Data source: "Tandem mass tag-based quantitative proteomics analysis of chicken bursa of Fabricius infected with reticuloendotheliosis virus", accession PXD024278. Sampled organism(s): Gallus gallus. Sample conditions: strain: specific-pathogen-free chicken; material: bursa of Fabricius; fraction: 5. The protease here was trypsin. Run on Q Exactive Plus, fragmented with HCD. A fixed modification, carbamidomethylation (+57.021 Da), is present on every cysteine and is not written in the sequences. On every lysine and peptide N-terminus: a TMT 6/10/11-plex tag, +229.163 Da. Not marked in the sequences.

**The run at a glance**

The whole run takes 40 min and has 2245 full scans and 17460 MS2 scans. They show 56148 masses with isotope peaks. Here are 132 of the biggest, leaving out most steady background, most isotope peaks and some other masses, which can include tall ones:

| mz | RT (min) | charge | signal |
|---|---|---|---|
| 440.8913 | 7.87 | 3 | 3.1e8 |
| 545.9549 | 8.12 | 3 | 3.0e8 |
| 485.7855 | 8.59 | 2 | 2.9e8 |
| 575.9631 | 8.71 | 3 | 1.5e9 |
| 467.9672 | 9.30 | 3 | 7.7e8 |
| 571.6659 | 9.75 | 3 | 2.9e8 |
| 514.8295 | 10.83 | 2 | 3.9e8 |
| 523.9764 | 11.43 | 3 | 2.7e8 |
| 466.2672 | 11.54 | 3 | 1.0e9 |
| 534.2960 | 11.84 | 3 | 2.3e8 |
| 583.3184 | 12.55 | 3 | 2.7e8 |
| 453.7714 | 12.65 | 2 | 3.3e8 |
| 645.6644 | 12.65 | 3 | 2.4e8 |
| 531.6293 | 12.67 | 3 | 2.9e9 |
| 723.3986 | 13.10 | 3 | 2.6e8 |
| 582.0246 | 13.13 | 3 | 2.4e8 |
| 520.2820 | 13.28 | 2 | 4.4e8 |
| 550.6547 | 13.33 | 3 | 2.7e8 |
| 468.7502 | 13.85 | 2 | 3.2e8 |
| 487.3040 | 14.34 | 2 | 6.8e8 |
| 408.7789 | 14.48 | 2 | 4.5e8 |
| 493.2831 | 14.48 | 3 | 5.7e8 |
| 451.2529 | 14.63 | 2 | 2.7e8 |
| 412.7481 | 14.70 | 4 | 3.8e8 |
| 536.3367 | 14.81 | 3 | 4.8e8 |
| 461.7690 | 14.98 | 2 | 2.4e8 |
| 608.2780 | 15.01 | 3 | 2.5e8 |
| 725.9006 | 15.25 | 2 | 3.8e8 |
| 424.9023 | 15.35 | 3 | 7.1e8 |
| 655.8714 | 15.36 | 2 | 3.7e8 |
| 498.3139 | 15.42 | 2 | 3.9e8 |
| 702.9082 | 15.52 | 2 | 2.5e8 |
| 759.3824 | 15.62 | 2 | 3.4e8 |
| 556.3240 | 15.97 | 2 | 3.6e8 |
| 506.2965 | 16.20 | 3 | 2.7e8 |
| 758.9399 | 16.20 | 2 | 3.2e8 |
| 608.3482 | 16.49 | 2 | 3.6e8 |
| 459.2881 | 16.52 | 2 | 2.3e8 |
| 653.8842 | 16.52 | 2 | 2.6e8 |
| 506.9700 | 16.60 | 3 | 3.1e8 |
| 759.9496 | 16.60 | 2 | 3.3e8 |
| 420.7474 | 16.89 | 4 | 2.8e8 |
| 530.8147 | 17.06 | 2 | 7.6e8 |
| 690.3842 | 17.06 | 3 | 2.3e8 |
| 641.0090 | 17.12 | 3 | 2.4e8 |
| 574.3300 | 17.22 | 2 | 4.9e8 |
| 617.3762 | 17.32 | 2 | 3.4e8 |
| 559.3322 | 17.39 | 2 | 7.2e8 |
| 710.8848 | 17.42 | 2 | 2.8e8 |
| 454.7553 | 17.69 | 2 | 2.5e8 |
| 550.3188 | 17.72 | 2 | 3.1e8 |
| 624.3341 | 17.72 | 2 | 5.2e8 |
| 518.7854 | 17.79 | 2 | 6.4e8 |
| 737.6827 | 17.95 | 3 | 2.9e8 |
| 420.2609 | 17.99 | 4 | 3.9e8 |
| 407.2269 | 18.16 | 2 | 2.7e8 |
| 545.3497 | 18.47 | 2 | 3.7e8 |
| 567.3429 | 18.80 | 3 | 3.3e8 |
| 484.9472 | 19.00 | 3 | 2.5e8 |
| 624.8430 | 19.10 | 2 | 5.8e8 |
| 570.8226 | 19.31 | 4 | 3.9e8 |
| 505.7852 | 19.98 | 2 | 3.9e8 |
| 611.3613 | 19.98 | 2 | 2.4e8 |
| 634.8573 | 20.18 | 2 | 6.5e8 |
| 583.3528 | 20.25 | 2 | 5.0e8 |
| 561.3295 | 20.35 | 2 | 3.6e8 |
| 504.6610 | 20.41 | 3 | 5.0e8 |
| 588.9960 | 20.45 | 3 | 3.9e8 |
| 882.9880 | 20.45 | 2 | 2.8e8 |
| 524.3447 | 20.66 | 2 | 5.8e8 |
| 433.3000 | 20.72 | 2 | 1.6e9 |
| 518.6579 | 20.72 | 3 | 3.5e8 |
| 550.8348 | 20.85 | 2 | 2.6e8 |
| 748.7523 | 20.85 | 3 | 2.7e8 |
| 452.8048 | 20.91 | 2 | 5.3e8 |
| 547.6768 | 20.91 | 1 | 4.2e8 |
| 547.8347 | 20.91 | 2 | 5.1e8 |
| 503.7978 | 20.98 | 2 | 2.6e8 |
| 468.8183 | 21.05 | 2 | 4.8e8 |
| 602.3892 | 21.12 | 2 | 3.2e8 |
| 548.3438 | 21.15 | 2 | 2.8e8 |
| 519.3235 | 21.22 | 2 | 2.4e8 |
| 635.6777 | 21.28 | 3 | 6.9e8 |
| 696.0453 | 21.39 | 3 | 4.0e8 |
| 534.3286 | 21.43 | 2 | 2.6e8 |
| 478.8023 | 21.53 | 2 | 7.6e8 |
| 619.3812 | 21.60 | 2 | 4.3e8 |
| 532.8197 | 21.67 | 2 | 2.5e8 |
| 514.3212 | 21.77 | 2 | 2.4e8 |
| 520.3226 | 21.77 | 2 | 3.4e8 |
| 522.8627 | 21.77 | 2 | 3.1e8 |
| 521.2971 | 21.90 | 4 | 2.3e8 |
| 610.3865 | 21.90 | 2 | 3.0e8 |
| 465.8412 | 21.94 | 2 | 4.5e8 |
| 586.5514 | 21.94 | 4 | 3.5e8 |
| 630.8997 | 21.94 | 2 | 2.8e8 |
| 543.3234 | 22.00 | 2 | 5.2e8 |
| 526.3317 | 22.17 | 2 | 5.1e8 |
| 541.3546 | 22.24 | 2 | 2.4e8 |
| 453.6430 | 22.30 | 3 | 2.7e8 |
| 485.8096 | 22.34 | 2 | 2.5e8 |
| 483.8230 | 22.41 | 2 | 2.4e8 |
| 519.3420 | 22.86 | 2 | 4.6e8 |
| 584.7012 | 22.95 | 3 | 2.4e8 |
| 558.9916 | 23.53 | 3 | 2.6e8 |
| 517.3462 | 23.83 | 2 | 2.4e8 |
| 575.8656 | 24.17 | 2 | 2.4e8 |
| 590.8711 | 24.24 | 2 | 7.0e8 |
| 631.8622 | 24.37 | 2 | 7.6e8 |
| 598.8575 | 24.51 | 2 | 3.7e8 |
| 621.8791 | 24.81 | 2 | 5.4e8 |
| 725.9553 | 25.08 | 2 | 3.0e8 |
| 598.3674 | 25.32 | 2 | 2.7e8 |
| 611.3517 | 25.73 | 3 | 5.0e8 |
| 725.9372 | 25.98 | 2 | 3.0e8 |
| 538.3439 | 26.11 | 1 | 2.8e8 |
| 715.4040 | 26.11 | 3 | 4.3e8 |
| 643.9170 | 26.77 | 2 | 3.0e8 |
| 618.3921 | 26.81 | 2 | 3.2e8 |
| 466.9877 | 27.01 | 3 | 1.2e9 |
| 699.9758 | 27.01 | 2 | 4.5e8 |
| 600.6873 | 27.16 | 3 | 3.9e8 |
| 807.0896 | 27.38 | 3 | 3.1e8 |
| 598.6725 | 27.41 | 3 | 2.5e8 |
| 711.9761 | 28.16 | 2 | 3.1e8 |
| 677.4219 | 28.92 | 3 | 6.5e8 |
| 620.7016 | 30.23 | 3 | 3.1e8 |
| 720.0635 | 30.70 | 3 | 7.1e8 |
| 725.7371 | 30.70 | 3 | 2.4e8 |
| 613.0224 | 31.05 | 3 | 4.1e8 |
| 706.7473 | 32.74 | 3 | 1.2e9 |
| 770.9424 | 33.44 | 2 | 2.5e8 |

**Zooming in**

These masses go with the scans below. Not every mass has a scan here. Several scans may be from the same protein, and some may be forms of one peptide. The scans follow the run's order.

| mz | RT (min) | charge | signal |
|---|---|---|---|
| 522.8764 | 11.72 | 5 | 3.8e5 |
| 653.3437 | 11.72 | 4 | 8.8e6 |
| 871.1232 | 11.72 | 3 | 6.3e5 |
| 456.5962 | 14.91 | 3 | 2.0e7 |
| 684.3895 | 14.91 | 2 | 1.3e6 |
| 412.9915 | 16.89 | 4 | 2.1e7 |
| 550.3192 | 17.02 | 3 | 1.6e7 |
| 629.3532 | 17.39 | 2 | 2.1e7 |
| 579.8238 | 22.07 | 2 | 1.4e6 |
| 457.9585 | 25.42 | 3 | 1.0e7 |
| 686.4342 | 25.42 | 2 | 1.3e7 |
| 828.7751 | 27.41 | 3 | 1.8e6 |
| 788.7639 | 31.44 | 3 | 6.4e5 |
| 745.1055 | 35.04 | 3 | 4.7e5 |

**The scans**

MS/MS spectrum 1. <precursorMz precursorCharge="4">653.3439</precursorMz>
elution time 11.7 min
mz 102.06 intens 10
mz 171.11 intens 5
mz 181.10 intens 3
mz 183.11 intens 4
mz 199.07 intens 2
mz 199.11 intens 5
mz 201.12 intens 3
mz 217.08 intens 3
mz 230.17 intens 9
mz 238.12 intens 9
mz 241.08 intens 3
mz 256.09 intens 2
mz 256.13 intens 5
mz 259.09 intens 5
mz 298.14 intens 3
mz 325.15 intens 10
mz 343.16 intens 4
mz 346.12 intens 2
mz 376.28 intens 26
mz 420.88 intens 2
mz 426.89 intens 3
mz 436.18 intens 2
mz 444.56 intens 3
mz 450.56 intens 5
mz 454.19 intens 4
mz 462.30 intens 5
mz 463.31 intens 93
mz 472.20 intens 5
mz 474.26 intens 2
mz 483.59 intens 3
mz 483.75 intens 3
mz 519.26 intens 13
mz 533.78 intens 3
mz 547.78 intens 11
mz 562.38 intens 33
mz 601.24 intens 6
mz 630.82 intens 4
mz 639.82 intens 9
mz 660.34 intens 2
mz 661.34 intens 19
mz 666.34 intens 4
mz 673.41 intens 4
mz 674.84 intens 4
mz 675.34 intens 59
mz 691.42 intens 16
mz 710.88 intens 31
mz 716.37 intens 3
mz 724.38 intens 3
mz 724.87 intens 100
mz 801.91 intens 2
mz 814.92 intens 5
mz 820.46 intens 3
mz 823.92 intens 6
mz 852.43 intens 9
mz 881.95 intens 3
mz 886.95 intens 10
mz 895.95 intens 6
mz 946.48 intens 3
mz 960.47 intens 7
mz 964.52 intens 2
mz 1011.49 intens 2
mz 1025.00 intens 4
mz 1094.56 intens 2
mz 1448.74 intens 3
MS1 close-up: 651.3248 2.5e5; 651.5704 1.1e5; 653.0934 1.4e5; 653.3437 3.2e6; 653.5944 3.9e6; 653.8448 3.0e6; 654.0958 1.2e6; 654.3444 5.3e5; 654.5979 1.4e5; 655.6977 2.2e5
Possible peptides:
  SSDGRPHQPSAVPTGSEEVSK - almost certain, 99%
From: ARF guanine nucleotide exchange factor 1 (ARFGEF1, A0A8V0XC58)
Matched peaks: 724.87 b12++, 463.31 y2, 675.34 b11++, 562.38 y3, 376.28 y1, 691.42 y4, 519.26 b3, 547.78 b8++, 886.95 b16-H2O++, 102.06 imm. E, 238.12 int PSA-H2O, 230.17 whole tag, 639.82 b10++, 852.43 b15++, 960.47 b17++, 601.24 int PTGSEE, 823.92 b14++, 895.95 b16++, 199.11 int PT, 171.11 int AV, 814.92 b14-H2O++, 450.56 b11+++, 256.13 int PSA, 472.20 int PTGSE, 259.09 int EE, 1025.00 b18++, 673.41 y4-H2O, 343.16 int PTGS, 666.34 b11-H2O++, 630.82 b10-H2O++, 241.08 int EE-H2O, 217.08 int SE, 716.37 b12-NH3++, 483.59 b12+++, 820.46 y5, 1448.74 b12, 483.75 b7++, 426.89 b10+++, 181.10 int PT-H2O, 346.12 int SEE, 1094.56 b8, 199.07 int SE-H2O

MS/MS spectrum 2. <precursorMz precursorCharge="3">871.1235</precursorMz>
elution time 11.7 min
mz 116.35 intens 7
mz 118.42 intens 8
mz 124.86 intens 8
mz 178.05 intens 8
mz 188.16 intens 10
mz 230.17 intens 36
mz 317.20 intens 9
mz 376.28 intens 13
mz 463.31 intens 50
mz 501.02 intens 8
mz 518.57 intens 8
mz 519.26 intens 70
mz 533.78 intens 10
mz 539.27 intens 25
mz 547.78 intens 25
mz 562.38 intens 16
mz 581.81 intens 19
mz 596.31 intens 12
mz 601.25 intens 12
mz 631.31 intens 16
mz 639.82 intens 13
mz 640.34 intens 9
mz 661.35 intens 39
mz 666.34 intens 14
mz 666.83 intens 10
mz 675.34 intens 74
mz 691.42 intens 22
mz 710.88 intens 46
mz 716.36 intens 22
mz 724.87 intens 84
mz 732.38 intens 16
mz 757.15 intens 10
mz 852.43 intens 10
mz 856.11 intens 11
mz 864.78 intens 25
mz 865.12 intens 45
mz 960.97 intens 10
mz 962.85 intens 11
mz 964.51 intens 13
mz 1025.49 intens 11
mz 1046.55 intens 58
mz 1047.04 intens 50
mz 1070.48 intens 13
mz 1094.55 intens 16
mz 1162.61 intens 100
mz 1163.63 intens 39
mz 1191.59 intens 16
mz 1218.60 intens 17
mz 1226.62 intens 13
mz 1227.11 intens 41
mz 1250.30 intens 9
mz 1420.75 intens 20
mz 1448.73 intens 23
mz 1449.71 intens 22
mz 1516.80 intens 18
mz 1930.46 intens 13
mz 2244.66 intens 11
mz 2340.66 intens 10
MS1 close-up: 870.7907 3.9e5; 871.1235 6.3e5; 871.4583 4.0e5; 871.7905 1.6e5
Possible peptides:
  SSDGRPHQPSAVPTGSEEVSK with an M+1 precursor - almost certain, 99%
From: ARF guanine nucleotide exchange factor 1 (ARFGEF1, A0A8V0XC58)
Matched peaks: 1162.61 y9, 724.87 b12++, 675.34 b11++, 519.26 b3, 1046.55 y18++, 463.31 y2, 865.12 precursor-NH3+++, 230.17 whole tag, 539.27 b8-NH3++, 864.78 precursor-H2O+++, 547.78 b8++, 1448.73 b12, 716.36 b12-NH3++, 691.42 y4, 1420.75 a12, 581.81 y9++, 1516.80 y13, 562.38 y3, 1094.55 b8, 732.38 b5, 631.31 b10-NH3++, 666.34 b11-H2O++, 964.51 y7, 639.82 b10++, 376.28 y1, 596.31 b9++, 601.25 int PTGSEE, 852.43 b15++, 666.83 b11-NH3++, 317.20 b1

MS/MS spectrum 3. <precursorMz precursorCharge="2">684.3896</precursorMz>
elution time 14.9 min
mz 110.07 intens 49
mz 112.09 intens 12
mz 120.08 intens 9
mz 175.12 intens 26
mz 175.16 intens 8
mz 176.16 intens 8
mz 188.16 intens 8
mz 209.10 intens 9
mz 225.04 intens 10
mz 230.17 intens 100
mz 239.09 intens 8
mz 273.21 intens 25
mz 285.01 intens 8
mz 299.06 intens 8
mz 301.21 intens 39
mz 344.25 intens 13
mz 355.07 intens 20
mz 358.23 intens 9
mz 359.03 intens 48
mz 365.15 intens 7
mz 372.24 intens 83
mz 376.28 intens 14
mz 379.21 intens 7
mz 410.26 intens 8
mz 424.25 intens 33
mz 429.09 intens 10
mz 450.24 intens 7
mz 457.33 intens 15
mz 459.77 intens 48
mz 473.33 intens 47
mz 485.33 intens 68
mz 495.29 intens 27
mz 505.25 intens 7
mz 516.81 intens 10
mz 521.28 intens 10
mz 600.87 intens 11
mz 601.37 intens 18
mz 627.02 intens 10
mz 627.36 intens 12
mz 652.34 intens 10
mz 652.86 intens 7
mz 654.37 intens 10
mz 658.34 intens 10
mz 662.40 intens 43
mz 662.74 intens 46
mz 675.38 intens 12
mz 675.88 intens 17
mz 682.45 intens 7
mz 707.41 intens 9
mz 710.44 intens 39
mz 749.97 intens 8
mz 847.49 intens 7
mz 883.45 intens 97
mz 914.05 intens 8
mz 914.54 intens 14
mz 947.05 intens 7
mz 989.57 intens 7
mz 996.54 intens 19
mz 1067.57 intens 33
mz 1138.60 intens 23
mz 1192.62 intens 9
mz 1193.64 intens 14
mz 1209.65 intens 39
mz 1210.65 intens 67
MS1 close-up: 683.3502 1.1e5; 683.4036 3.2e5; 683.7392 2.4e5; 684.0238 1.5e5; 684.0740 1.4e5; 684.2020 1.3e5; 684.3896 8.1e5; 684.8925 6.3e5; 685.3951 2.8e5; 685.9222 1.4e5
Possible peptides:
  AALPQHAAFGR - almost certain, 99%
From: Nucleoporin 88 (NUP88, A0A8V1AL56)
Matched peaks: 230.17 whole tag, 883.45 y8, 372.24 b2, 485.33 b3, 110.07 imm. H, 459.77 b7++, 301.21 b1, 710.44 b5, 1067.57 y10, 424.25 b6++, 495.29 b8++, 175.12 y1, 273.21 a1, 996.54 y9, 675.88 precursor-NH3++, 457.33 a3, 344.25 a2, 112.09 imm. R-NH3, 675.38 precursor-H2O++, 521.28 y5, 658.34 y6, 209.10 int HA, 120.08 imm. F, 682.45 a5, 847.49 b6, 989.57 b8, 450.24 y4, 505.25 int PQHAA, 379.21 y3

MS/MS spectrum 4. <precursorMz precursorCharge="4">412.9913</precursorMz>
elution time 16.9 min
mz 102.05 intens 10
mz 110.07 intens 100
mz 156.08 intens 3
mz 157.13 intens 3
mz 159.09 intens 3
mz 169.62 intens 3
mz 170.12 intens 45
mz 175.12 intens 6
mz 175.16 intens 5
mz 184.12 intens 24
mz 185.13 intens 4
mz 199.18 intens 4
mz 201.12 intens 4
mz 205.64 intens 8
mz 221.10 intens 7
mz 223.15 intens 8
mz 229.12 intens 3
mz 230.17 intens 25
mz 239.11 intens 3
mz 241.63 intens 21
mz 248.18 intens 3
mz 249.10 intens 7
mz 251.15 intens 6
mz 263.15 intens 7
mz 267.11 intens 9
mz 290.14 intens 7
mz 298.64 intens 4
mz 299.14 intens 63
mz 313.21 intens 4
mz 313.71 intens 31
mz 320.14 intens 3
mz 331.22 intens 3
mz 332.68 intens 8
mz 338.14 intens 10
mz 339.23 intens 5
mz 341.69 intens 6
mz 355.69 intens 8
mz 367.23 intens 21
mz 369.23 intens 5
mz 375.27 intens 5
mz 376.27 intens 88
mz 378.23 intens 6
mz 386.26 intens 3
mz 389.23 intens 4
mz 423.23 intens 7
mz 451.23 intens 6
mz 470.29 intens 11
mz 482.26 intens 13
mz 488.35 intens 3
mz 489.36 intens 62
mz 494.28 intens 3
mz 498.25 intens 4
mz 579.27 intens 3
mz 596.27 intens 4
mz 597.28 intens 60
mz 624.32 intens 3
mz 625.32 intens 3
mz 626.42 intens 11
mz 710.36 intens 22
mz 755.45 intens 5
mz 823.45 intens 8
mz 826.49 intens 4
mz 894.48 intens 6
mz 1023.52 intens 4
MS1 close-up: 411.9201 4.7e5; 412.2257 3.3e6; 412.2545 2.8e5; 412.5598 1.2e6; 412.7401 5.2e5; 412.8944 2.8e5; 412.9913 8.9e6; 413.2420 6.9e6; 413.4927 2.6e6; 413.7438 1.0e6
Possible peptides:
  HDDLLAEHIK - almost certain, 99%
From: Integrator complex subunit 3 (INTS3, A0A8V1AI04)
Matched peaks: 110.07 imm. H, 376.27 y1, 299.14 b3++, 489.36 y2, 597.28 b3, 313.71 y3++, 230.17 whole tag, 184.12 b1++, 710.36 b4, 367.23 b1, 241.63 b2++, 482.26 b2, 470.29 y6++, 626.42 y3, 102.05 imm. E, 338.14 int AEH, 267.11 int EH, 223.15 int HI-CO, 823.45 b5, 355.69 b4++, 249.10 int EH-H2O, 290.14 b3-H2O++, 251.15 int HI, 378.23 y4++, 894.48 b6, 451.23 int LAEH, 755.45 y4, 369.23 y4-H2O++, 339.23 a1, 201.12 int DL-CO, 826.49 y5, 185.13 int LA, 229.12 int DL, 157.13 int LA-CO, 579.27 b3-H2O, 320.14 int AEH-H2O, 239.11 int EH-CO

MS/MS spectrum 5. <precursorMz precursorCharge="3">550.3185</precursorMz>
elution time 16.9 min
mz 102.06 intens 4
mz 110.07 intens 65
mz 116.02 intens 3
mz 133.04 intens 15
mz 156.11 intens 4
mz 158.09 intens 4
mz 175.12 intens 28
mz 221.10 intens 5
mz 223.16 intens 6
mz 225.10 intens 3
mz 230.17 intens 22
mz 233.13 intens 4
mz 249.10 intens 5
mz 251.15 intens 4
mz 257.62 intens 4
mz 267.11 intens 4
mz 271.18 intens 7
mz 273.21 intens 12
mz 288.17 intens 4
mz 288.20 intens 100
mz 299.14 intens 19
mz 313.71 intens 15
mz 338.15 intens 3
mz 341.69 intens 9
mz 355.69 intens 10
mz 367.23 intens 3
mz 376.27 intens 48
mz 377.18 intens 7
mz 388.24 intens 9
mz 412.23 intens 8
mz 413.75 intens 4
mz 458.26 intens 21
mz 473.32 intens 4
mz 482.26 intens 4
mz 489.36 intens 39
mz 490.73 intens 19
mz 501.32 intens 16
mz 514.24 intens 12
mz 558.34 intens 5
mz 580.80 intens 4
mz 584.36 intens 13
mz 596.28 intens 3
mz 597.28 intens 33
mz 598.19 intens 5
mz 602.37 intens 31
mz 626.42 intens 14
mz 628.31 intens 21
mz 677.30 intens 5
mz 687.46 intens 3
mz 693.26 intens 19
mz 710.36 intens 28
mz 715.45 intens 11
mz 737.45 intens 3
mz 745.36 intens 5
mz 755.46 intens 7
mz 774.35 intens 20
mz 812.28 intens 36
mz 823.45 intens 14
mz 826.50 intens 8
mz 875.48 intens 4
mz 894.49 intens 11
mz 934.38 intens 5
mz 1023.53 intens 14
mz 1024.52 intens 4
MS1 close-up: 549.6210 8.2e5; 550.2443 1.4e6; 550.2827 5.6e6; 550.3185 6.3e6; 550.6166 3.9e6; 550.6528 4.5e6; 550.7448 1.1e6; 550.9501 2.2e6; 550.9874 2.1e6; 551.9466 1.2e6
The same neutral mass as scan 4, at another charge and at about the same time. Recurring here: scan 4's b5, b6, y1, y2, y3, y3++, y4 and y5.
Possible peptides:
  HDDLLAEHIK - almost certain, 99%
From: Integrator complex subunit 3 (INTS3, A0A8V1AI04)
Matched peaks: 110.07 imm. H, 376.27 y1, 489.36 y2, 597.28 b3, 710.36 b4, 230.17 whole tag, 299.14 b3++, 313.71 y3++, 823.45 b5, 1023.53 b7, 626.42 y3, 894.49 b6, 355.69 b4++, 412.23 b5++, 826.50 y5, 755.46 y4, 413.75 y5++, 580.80 b8++, 482.26 b2, 102.06 imm. E, 737.45 y4-H2O, 338.15 int AEH, 367.23 b1

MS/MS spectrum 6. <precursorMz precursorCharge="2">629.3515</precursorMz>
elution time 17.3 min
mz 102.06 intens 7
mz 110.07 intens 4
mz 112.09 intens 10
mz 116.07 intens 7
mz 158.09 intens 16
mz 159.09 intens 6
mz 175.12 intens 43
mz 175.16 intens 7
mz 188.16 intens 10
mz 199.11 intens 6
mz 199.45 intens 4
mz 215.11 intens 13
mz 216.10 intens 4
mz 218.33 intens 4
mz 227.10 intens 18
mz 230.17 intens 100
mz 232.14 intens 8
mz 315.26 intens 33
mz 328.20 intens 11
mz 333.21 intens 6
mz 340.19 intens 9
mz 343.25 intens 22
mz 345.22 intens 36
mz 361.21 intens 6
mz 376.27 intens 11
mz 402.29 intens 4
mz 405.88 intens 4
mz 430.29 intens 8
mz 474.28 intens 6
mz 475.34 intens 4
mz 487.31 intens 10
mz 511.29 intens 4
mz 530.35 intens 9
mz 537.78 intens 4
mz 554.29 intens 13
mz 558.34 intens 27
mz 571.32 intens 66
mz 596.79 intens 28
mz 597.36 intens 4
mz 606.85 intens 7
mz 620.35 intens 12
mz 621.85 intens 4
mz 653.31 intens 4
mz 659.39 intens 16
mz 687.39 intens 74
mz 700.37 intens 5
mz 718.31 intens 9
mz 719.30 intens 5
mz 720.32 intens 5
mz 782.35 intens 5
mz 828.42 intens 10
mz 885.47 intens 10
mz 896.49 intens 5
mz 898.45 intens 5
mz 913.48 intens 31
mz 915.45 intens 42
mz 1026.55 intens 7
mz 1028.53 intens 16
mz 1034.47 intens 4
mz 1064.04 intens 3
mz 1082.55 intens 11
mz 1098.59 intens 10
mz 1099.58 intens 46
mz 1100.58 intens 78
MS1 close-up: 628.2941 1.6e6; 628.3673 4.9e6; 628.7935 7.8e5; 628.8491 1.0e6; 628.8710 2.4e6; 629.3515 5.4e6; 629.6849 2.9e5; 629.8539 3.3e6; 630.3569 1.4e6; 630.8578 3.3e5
Possible peptides:
  LSGAEPELGR - almost certain, 99%
From: Nucleoporin 88 (NUP88, A0A8V1AL56)
Matched peaks: 230.17 whole tag, 687.39 b5, 571.32 y5, 175.12 y1, 915.45 y9, 345.22 y3, 315.26 a1, 913.48 b7, 558.34 b4, 343.25 b1, 227.10 int EP, 659.39 a5, 158.09 y1-NH3, 215.11 y2-NH3, 554.29 y5-NH3, 620.35 precursor-H2O++, 328.20 y3-NH3, 112.09 imm. R-NH3, 828.42 y8, 487.31 b3, 530.35 a4, 340.19 int PEL, 430.29 b2, 232.14 y2, 102.06 imm. E, 199.11 int EP-CO, 402.29 a2, 216.10 int SGA

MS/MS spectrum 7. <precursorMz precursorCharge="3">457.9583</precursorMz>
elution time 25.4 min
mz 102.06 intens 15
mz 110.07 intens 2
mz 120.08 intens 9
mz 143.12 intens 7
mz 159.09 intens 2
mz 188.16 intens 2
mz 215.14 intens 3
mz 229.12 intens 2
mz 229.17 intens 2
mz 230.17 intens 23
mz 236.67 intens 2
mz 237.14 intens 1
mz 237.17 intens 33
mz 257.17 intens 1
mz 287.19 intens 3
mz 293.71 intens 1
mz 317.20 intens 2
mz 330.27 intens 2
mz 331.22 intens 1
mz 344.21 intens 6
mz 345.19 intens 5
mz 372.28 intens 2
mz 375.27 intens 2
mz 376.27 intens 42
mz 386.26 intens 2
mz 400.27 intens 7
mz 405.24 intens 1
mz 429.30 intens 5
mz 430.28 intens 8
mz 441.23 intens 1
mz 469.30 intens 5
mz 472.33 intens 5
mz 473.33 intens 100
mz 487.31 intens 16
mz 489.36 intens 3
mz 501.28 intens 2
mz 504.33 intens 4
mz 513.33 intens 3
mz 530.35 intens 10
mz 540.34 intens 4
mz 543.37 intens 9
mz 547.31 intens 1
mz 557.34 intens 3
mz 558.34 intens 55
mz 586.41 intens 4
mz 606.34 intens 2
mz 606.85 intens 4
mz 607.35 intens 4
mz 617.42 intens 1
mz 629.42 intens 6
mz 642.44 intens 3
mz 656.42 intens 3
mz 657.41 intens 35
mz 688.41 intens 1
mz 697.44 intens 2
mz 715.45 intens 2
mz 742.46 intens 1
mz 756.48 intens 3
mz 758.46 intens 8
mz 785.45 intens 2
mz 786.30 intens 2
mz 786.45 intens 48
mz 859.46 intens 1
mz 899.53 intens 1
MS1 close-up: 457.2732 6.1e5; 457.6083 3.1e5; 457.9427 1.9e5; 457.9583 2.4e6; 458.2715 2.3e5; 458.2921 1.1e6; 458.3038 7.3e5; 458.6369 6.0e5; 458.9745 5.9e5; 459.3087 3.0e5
Possible peptides:
  GLSAVELPK - almost certain, 99%
From: Nucleoporin 88 (NUP88, A0A8V1AL56)
Matched peaks: 473.33 y2, 558.34 b4, 786.45 b6, 376.27 y1, 657.41 b5, 237.17 y2++, 230.17 whole tag, 487.31 b3, 102.06 imm. E, 530.35 a4, 758.46 a6, 400.27 b2, 629.42 a5, 469.30 b3-H2O, 540.34 b4-H2O, 586.41 y3, 287.19 b1, 372.28 a2, 715.45 y4, 229.12 int VE, 697.44 y4-H2O, 293.71 y3++, 899.53 b7
Apparently also in the isolation window: TVLVNLQK (3+, m/z 458.30): 430.28 b2, 504.33 y2, 543.37 b3, 617.42 y3, 642.44 b4, 756.48 b5

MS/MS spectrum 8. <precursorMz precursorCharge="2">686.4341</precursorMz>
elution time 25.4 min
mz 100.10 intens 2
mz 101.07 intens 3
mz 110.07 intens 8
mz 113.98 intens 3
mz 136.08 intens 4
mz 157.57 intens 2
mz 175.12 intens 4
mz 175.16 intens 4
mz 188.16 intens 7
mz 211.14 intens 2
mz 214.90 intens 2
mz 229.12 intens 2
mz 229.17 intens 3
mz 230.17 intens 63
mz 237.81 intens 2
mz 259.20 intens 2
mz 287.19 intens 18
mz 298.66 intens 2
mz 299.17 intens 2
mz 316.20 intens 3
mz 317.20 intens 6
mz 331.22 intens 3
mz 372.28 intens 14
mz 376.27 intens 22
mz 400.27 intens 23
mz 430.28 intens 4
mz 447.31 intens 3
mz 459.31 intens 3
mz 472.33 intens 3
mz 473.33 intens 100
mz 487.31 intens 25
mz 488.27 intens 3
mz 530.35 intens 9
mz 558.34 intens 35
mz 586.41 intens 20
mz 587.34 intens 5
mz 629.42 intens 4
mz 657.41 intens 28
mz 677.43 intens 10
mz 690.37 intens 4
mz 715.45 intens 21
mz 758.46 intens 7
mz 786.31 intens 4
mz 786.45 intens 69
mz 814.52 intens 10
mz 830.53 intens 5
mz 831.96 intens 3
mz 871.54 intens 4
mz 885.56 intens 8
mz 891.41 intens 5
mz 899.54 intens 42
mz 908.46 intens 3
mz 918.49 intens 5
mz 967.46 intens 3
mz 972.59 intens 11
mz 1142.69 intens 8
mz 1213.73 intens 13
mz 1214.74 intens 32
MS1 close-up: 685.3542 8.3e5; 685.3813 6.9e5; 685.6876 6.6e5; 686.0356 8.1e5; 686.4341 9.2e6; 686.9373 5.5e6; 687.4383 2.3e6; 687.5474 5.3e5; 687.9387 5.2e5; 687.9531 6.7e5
The same neutral mass as scan 7, at another charge and at about the same time. The peaks in common include that scan's b4, b5, b6, b7, y1, y2, y3 and y4.
Possible peptides:
  GLSAVELPK - almost certain, 99%
From: Nucleoporin 88 (NUP88, A0A8V1AL56)
Matched peaks: 473.33 y2, 786.45 b6, 230.17 whole tag, 899.54 b7, 558.34 b4, 657.41 b5, 487.31 b3, 400.27 b2, 376.27 y1, 715.45 y4, 586.41 y3, 287.19 b1, 372.28 a2, 972.59 y7, 677.43 precursor-H2O++, 814.52 y5, 530.35 a4, 885.56 y6, 758.46 a6, 871.54 a7, 629.42 a5, 229.12 int VE, 259.20 a1, 211.14 int LP

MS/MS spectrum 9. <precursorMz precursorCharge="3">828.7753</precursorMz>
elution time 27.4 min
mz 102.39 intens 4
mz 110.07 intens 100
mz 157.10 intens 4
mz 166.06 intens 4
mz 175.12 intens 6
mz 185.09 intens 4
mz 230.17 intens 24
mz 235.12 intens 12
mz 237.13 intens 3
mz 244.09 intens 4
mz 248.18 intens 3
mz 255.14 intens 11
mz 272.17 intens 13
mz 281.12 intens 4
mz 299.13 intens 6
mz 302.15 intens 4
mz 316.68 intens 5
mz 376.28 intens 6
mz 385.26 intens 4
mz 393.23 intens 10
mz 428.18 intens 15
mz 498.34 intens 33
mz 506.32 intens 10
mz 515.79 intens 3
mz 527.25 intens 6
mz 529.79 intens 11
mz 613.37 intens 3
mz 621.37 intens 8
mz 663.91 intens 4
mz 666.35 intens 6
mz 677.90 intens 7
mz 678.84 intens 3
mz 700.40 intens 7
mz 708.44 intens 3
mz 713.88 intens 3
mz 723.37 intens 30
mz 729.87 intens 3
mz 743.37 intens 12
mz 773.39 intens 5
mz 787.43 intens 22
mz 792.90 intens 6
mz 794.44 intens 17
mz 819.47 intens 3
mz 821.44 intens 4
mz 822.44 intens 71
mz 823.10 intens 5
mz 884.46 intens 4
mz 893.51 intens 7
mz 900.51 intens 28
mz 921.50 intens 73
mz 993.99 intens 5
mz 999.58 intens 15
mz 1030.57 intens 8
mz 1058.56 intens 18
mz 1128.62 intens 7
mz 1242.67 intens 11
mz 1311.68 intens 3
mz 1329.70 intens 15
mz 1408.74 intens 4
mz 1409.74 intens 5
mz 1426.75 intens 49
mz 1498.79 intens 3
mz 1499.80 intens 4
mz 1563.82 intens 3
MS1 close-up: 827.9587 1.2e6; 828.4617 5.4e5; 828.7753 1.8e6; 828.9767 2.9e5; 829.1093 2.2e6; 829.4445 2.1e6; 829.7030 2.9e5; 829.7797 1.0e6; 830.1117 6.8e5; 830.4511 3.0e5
Possible peptides:
  YICGVVHPSNEVLSSDILPR - almost certain, 99%
From: Integrator complex subunit 3 (INTS3, A0A8V1AI04)
Matched peaks: 110.07 imm. H, 921.50 b6, 822.44 b5, 1426.75 y13, 498.34 y4, 723.37 b4, 900.51 y8, 230.17 whole tag, 787.43 y7, 1058.56 b7, 794.44 a5, 999.58 y9, 428.18 int PSNE, 1329.70 y12, 272.17 y2, 743.37 b11++, 235.12 int HP, 529.79 b7++, 255.14 y2-NH3, 393.23 b1, 506.32 b2, 1030.57 a7, 700.40 y6, 893.51 a6, 1128.62 y10, 792.90 b12++, 666.35 b3, 527.25 int PSNEV, 175.12 y1, 299.13 int PSN, 823.10 precursor-NH3+++, 1409.74 y13-H2O iso1, 993.99 b16++, 281.12 int PSN-H2O, 185.09 int PS, 157.10 int GV, 1408.74 y13-H2O, 385.26 y3, 244.09 int NE, 1563.82 y14, 1311.68 y12-H2O, 237.13 int VH, 713.88 y13++, 613.37 y5

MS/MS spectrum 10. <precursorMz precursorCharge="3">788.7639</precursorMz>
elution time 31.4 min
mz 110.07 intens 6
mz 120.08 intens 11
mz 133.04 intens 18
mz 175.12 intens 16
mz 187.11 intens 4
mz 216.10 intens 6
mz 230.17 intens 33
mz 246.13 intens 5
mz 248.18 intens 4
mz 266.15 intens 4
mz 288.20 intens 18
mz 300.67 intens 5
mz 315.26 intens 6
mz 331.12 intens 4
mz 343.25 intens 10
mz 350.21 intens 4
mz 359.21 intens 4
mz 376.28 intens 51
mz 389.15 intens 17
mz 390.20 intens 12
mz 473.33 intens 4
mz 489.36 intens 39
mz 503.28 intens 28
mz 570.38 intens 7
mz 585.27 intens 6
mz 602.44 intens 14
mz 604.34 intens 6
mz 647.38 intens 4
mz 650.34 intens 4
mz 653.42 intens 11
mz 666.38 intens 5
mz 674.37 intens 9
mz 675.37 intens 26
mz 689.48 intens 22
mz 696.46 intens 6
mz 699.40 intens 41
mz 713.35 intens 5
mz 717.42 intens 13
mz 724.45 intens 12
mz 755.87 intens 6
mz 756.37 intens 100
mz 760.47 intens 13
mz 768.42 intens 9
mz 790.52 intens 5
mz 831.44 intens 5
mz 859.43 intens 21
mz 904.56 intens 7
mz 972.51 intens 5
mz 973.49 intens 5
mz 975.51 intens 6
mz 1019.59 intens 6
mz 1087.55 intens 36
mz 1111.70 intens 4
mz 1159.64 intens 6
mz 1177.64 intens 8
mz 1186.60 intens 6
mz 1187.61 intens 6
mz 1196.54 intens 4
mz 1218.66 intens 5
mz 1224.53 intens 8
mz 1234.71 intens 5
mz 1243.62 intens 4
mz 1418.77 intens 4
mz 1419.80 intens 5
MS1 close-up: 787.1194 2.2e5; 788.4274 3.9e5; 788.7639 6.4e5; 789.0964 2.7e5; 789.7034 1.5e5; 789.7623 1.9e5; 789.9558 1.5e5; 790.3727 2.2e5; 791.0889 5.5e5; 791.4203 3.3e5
Possible peptides:
  CLPVCIDVGTDNTSLLK with an M+1 precursor - almost certain, 99%
From: Malic enzyme (LOC121108229, A0A8V0YCT5)
Matched peaks: 376.28 y1, 699.40 b4, 489.36 y2, 1087.55 b7, 230.17 whole tag, 503.28 b2, 689.48 y4, 859.43 b5, 133.04 imm. C(cam), 389.15 int CID, 602.44 y3, 390.20 b1, 1177.64 y9, 904.56 y6, 1187.61 b8 iso1, 1186.60 b8, 1019.59 y7, 1159.64 y9-H2O, 585.27 int PVCID, 972.51 b6, 790.52 y5, 831.44 a5, 331.12 int TDN, 1243.62 b9

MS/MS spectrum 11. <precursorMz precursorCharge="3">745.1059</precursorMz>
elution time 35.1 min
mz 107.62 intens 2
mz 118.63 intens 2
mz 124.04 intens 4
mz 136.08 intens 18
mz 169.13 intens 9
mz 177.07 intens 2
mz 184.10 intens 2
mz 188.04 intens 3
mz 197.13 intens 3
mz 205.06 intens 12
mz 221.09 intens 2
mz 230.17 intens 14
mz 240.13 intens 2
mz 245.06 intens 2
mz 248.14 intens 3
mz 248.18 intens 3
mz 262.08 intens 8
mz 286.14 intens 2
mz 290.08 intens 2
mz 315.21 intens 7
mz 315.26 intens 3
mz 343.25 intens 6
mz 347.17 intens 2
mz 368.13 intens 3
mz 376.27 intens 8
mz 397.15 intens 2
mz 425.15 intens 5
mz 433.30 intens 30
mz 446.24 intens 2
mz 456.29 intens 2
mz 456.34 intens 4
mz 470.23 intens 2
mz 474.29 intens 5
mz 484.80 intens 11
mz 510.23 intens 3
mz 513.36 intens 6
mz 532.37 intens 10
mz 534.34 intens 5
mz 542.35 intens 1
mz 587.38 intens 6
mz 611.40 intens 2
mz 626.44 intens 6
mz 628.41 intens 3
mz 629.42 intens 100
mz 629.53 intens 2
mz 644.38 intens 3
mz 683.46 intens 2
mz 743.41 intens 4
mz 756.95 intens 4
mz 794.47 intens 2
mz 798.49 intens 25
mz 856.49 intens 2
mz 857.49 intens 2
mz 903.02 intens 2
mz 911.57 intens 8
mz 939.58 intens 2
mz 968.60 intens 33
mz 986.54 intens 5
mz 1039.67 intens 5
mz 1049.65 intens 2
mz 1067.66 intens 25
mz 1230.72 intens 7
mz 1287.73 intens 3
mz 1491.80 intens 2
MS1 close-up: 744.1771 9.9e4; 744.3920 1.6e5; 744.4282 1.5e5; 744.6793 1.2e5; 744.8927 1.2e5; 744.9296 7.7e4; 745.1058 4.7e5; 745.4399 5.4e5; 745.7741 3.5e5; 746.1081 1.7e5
Possible peptides:
  ILGLGDLGVYGM(ox)GIPVGK - almost certain, 99%
From: Malic enzyme (LOC121108229, A0A8V0YCT5)
Matched peaks: 629.42 y4, 968.60 b8, 433.30 y2, 798.49 b6, 1067.66 b9, 136.08 imm. Y, 230.17 whole tag, 205.06 int GM(ox), 532.37 y3, 169.13 int PV-CO, 376.27 y1, 911.57 b7, 262.08 int GM(ox)G, 1230.72 b10, 315.21 y4++, 343.25 b1, 626.44 b4, 513.36 b3, 1039.67 a9, 425.15 int YGM(ox)G, 986.54 y8-NH3, 368.13 int YGM(ox), 197.13 int PV, 315.26 a1, 683.46 b5, 1049.65 b9-H2O, 939.58 y8-CH4SO, 177.07 int GM(ox)-CO, 1491.80 b13, 611.40 y4-H2O, 221.09 int YG, 286.14 int LGD

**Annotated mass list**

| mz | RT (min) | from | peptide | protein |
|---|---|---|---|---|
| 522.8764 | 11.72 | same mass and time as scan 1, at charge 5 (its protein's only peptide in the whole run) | SSDGRPHQPSAVPTGSEEVSK | ARFGEF1 (rests on one peptide) |
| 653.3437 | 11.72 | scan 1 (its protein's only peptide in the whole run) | SSDGRPHQPSAVPTGSEEVSK | ARFGEF1 (rests on one peptide) |
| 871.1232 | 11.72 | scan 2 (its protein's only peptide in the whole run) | SSDGRPHQPSAVPTGSEEVSK with an M+1 precursor | ARFGEF1 (rests on one peptide) |
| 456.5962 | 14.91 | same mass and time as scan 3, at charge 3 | AALPQHAAFGR | NUP88 |
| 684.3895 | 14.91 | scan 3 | AALPQHAAFGR | NUP88 |
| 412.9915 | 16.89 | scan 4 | HDDLLAEHIK | INTS3 |
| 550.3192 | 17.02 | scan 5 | HDDLLAEHIK | INTS3 |
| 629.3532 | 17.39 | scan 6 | LSGAEPELGR | NUP88 |
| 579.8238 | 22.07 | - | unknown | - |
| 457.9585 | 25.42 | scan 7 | GLSAVELPK | NUP88 |
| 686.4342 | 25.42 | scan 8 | GLSAVELPK | NUP88 |
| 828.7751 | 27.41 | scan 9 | YICGVVHPSNEVLSSDILPR | INTS3 |
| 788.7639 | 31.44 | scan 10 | CLPVCIDVGTDNTSLLK with an M+1 precursor | Malic enzyme (A0A8V0YCT5) |
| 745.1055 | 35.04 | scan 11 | ILGLGDLGVYGM(ox)GIPVGK | Malic enzyme (A0A8V0YCT5) |

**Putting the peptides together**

- Scans 3, 6, 7 and 8: 3 peptides of Nucleoporin 88 (NUP88, A0A8V1AL56). These scans cover residues 13-23, 69-78 and 111-119 of its 722 residues.
- Scans 4, 5 and 9: 2 peptides of Integrator complex subunit 3 (INTS3, A0A8V1AI04). These scans cover residues 334-353 and 902-911 of its 1039 residues.
- Scans 10 and 11: 2 peptides of Malic enzyme (LOC121108229, A0A8V0YCT5). These scans cover residues 160-177 and 192-208 of its 603 residues.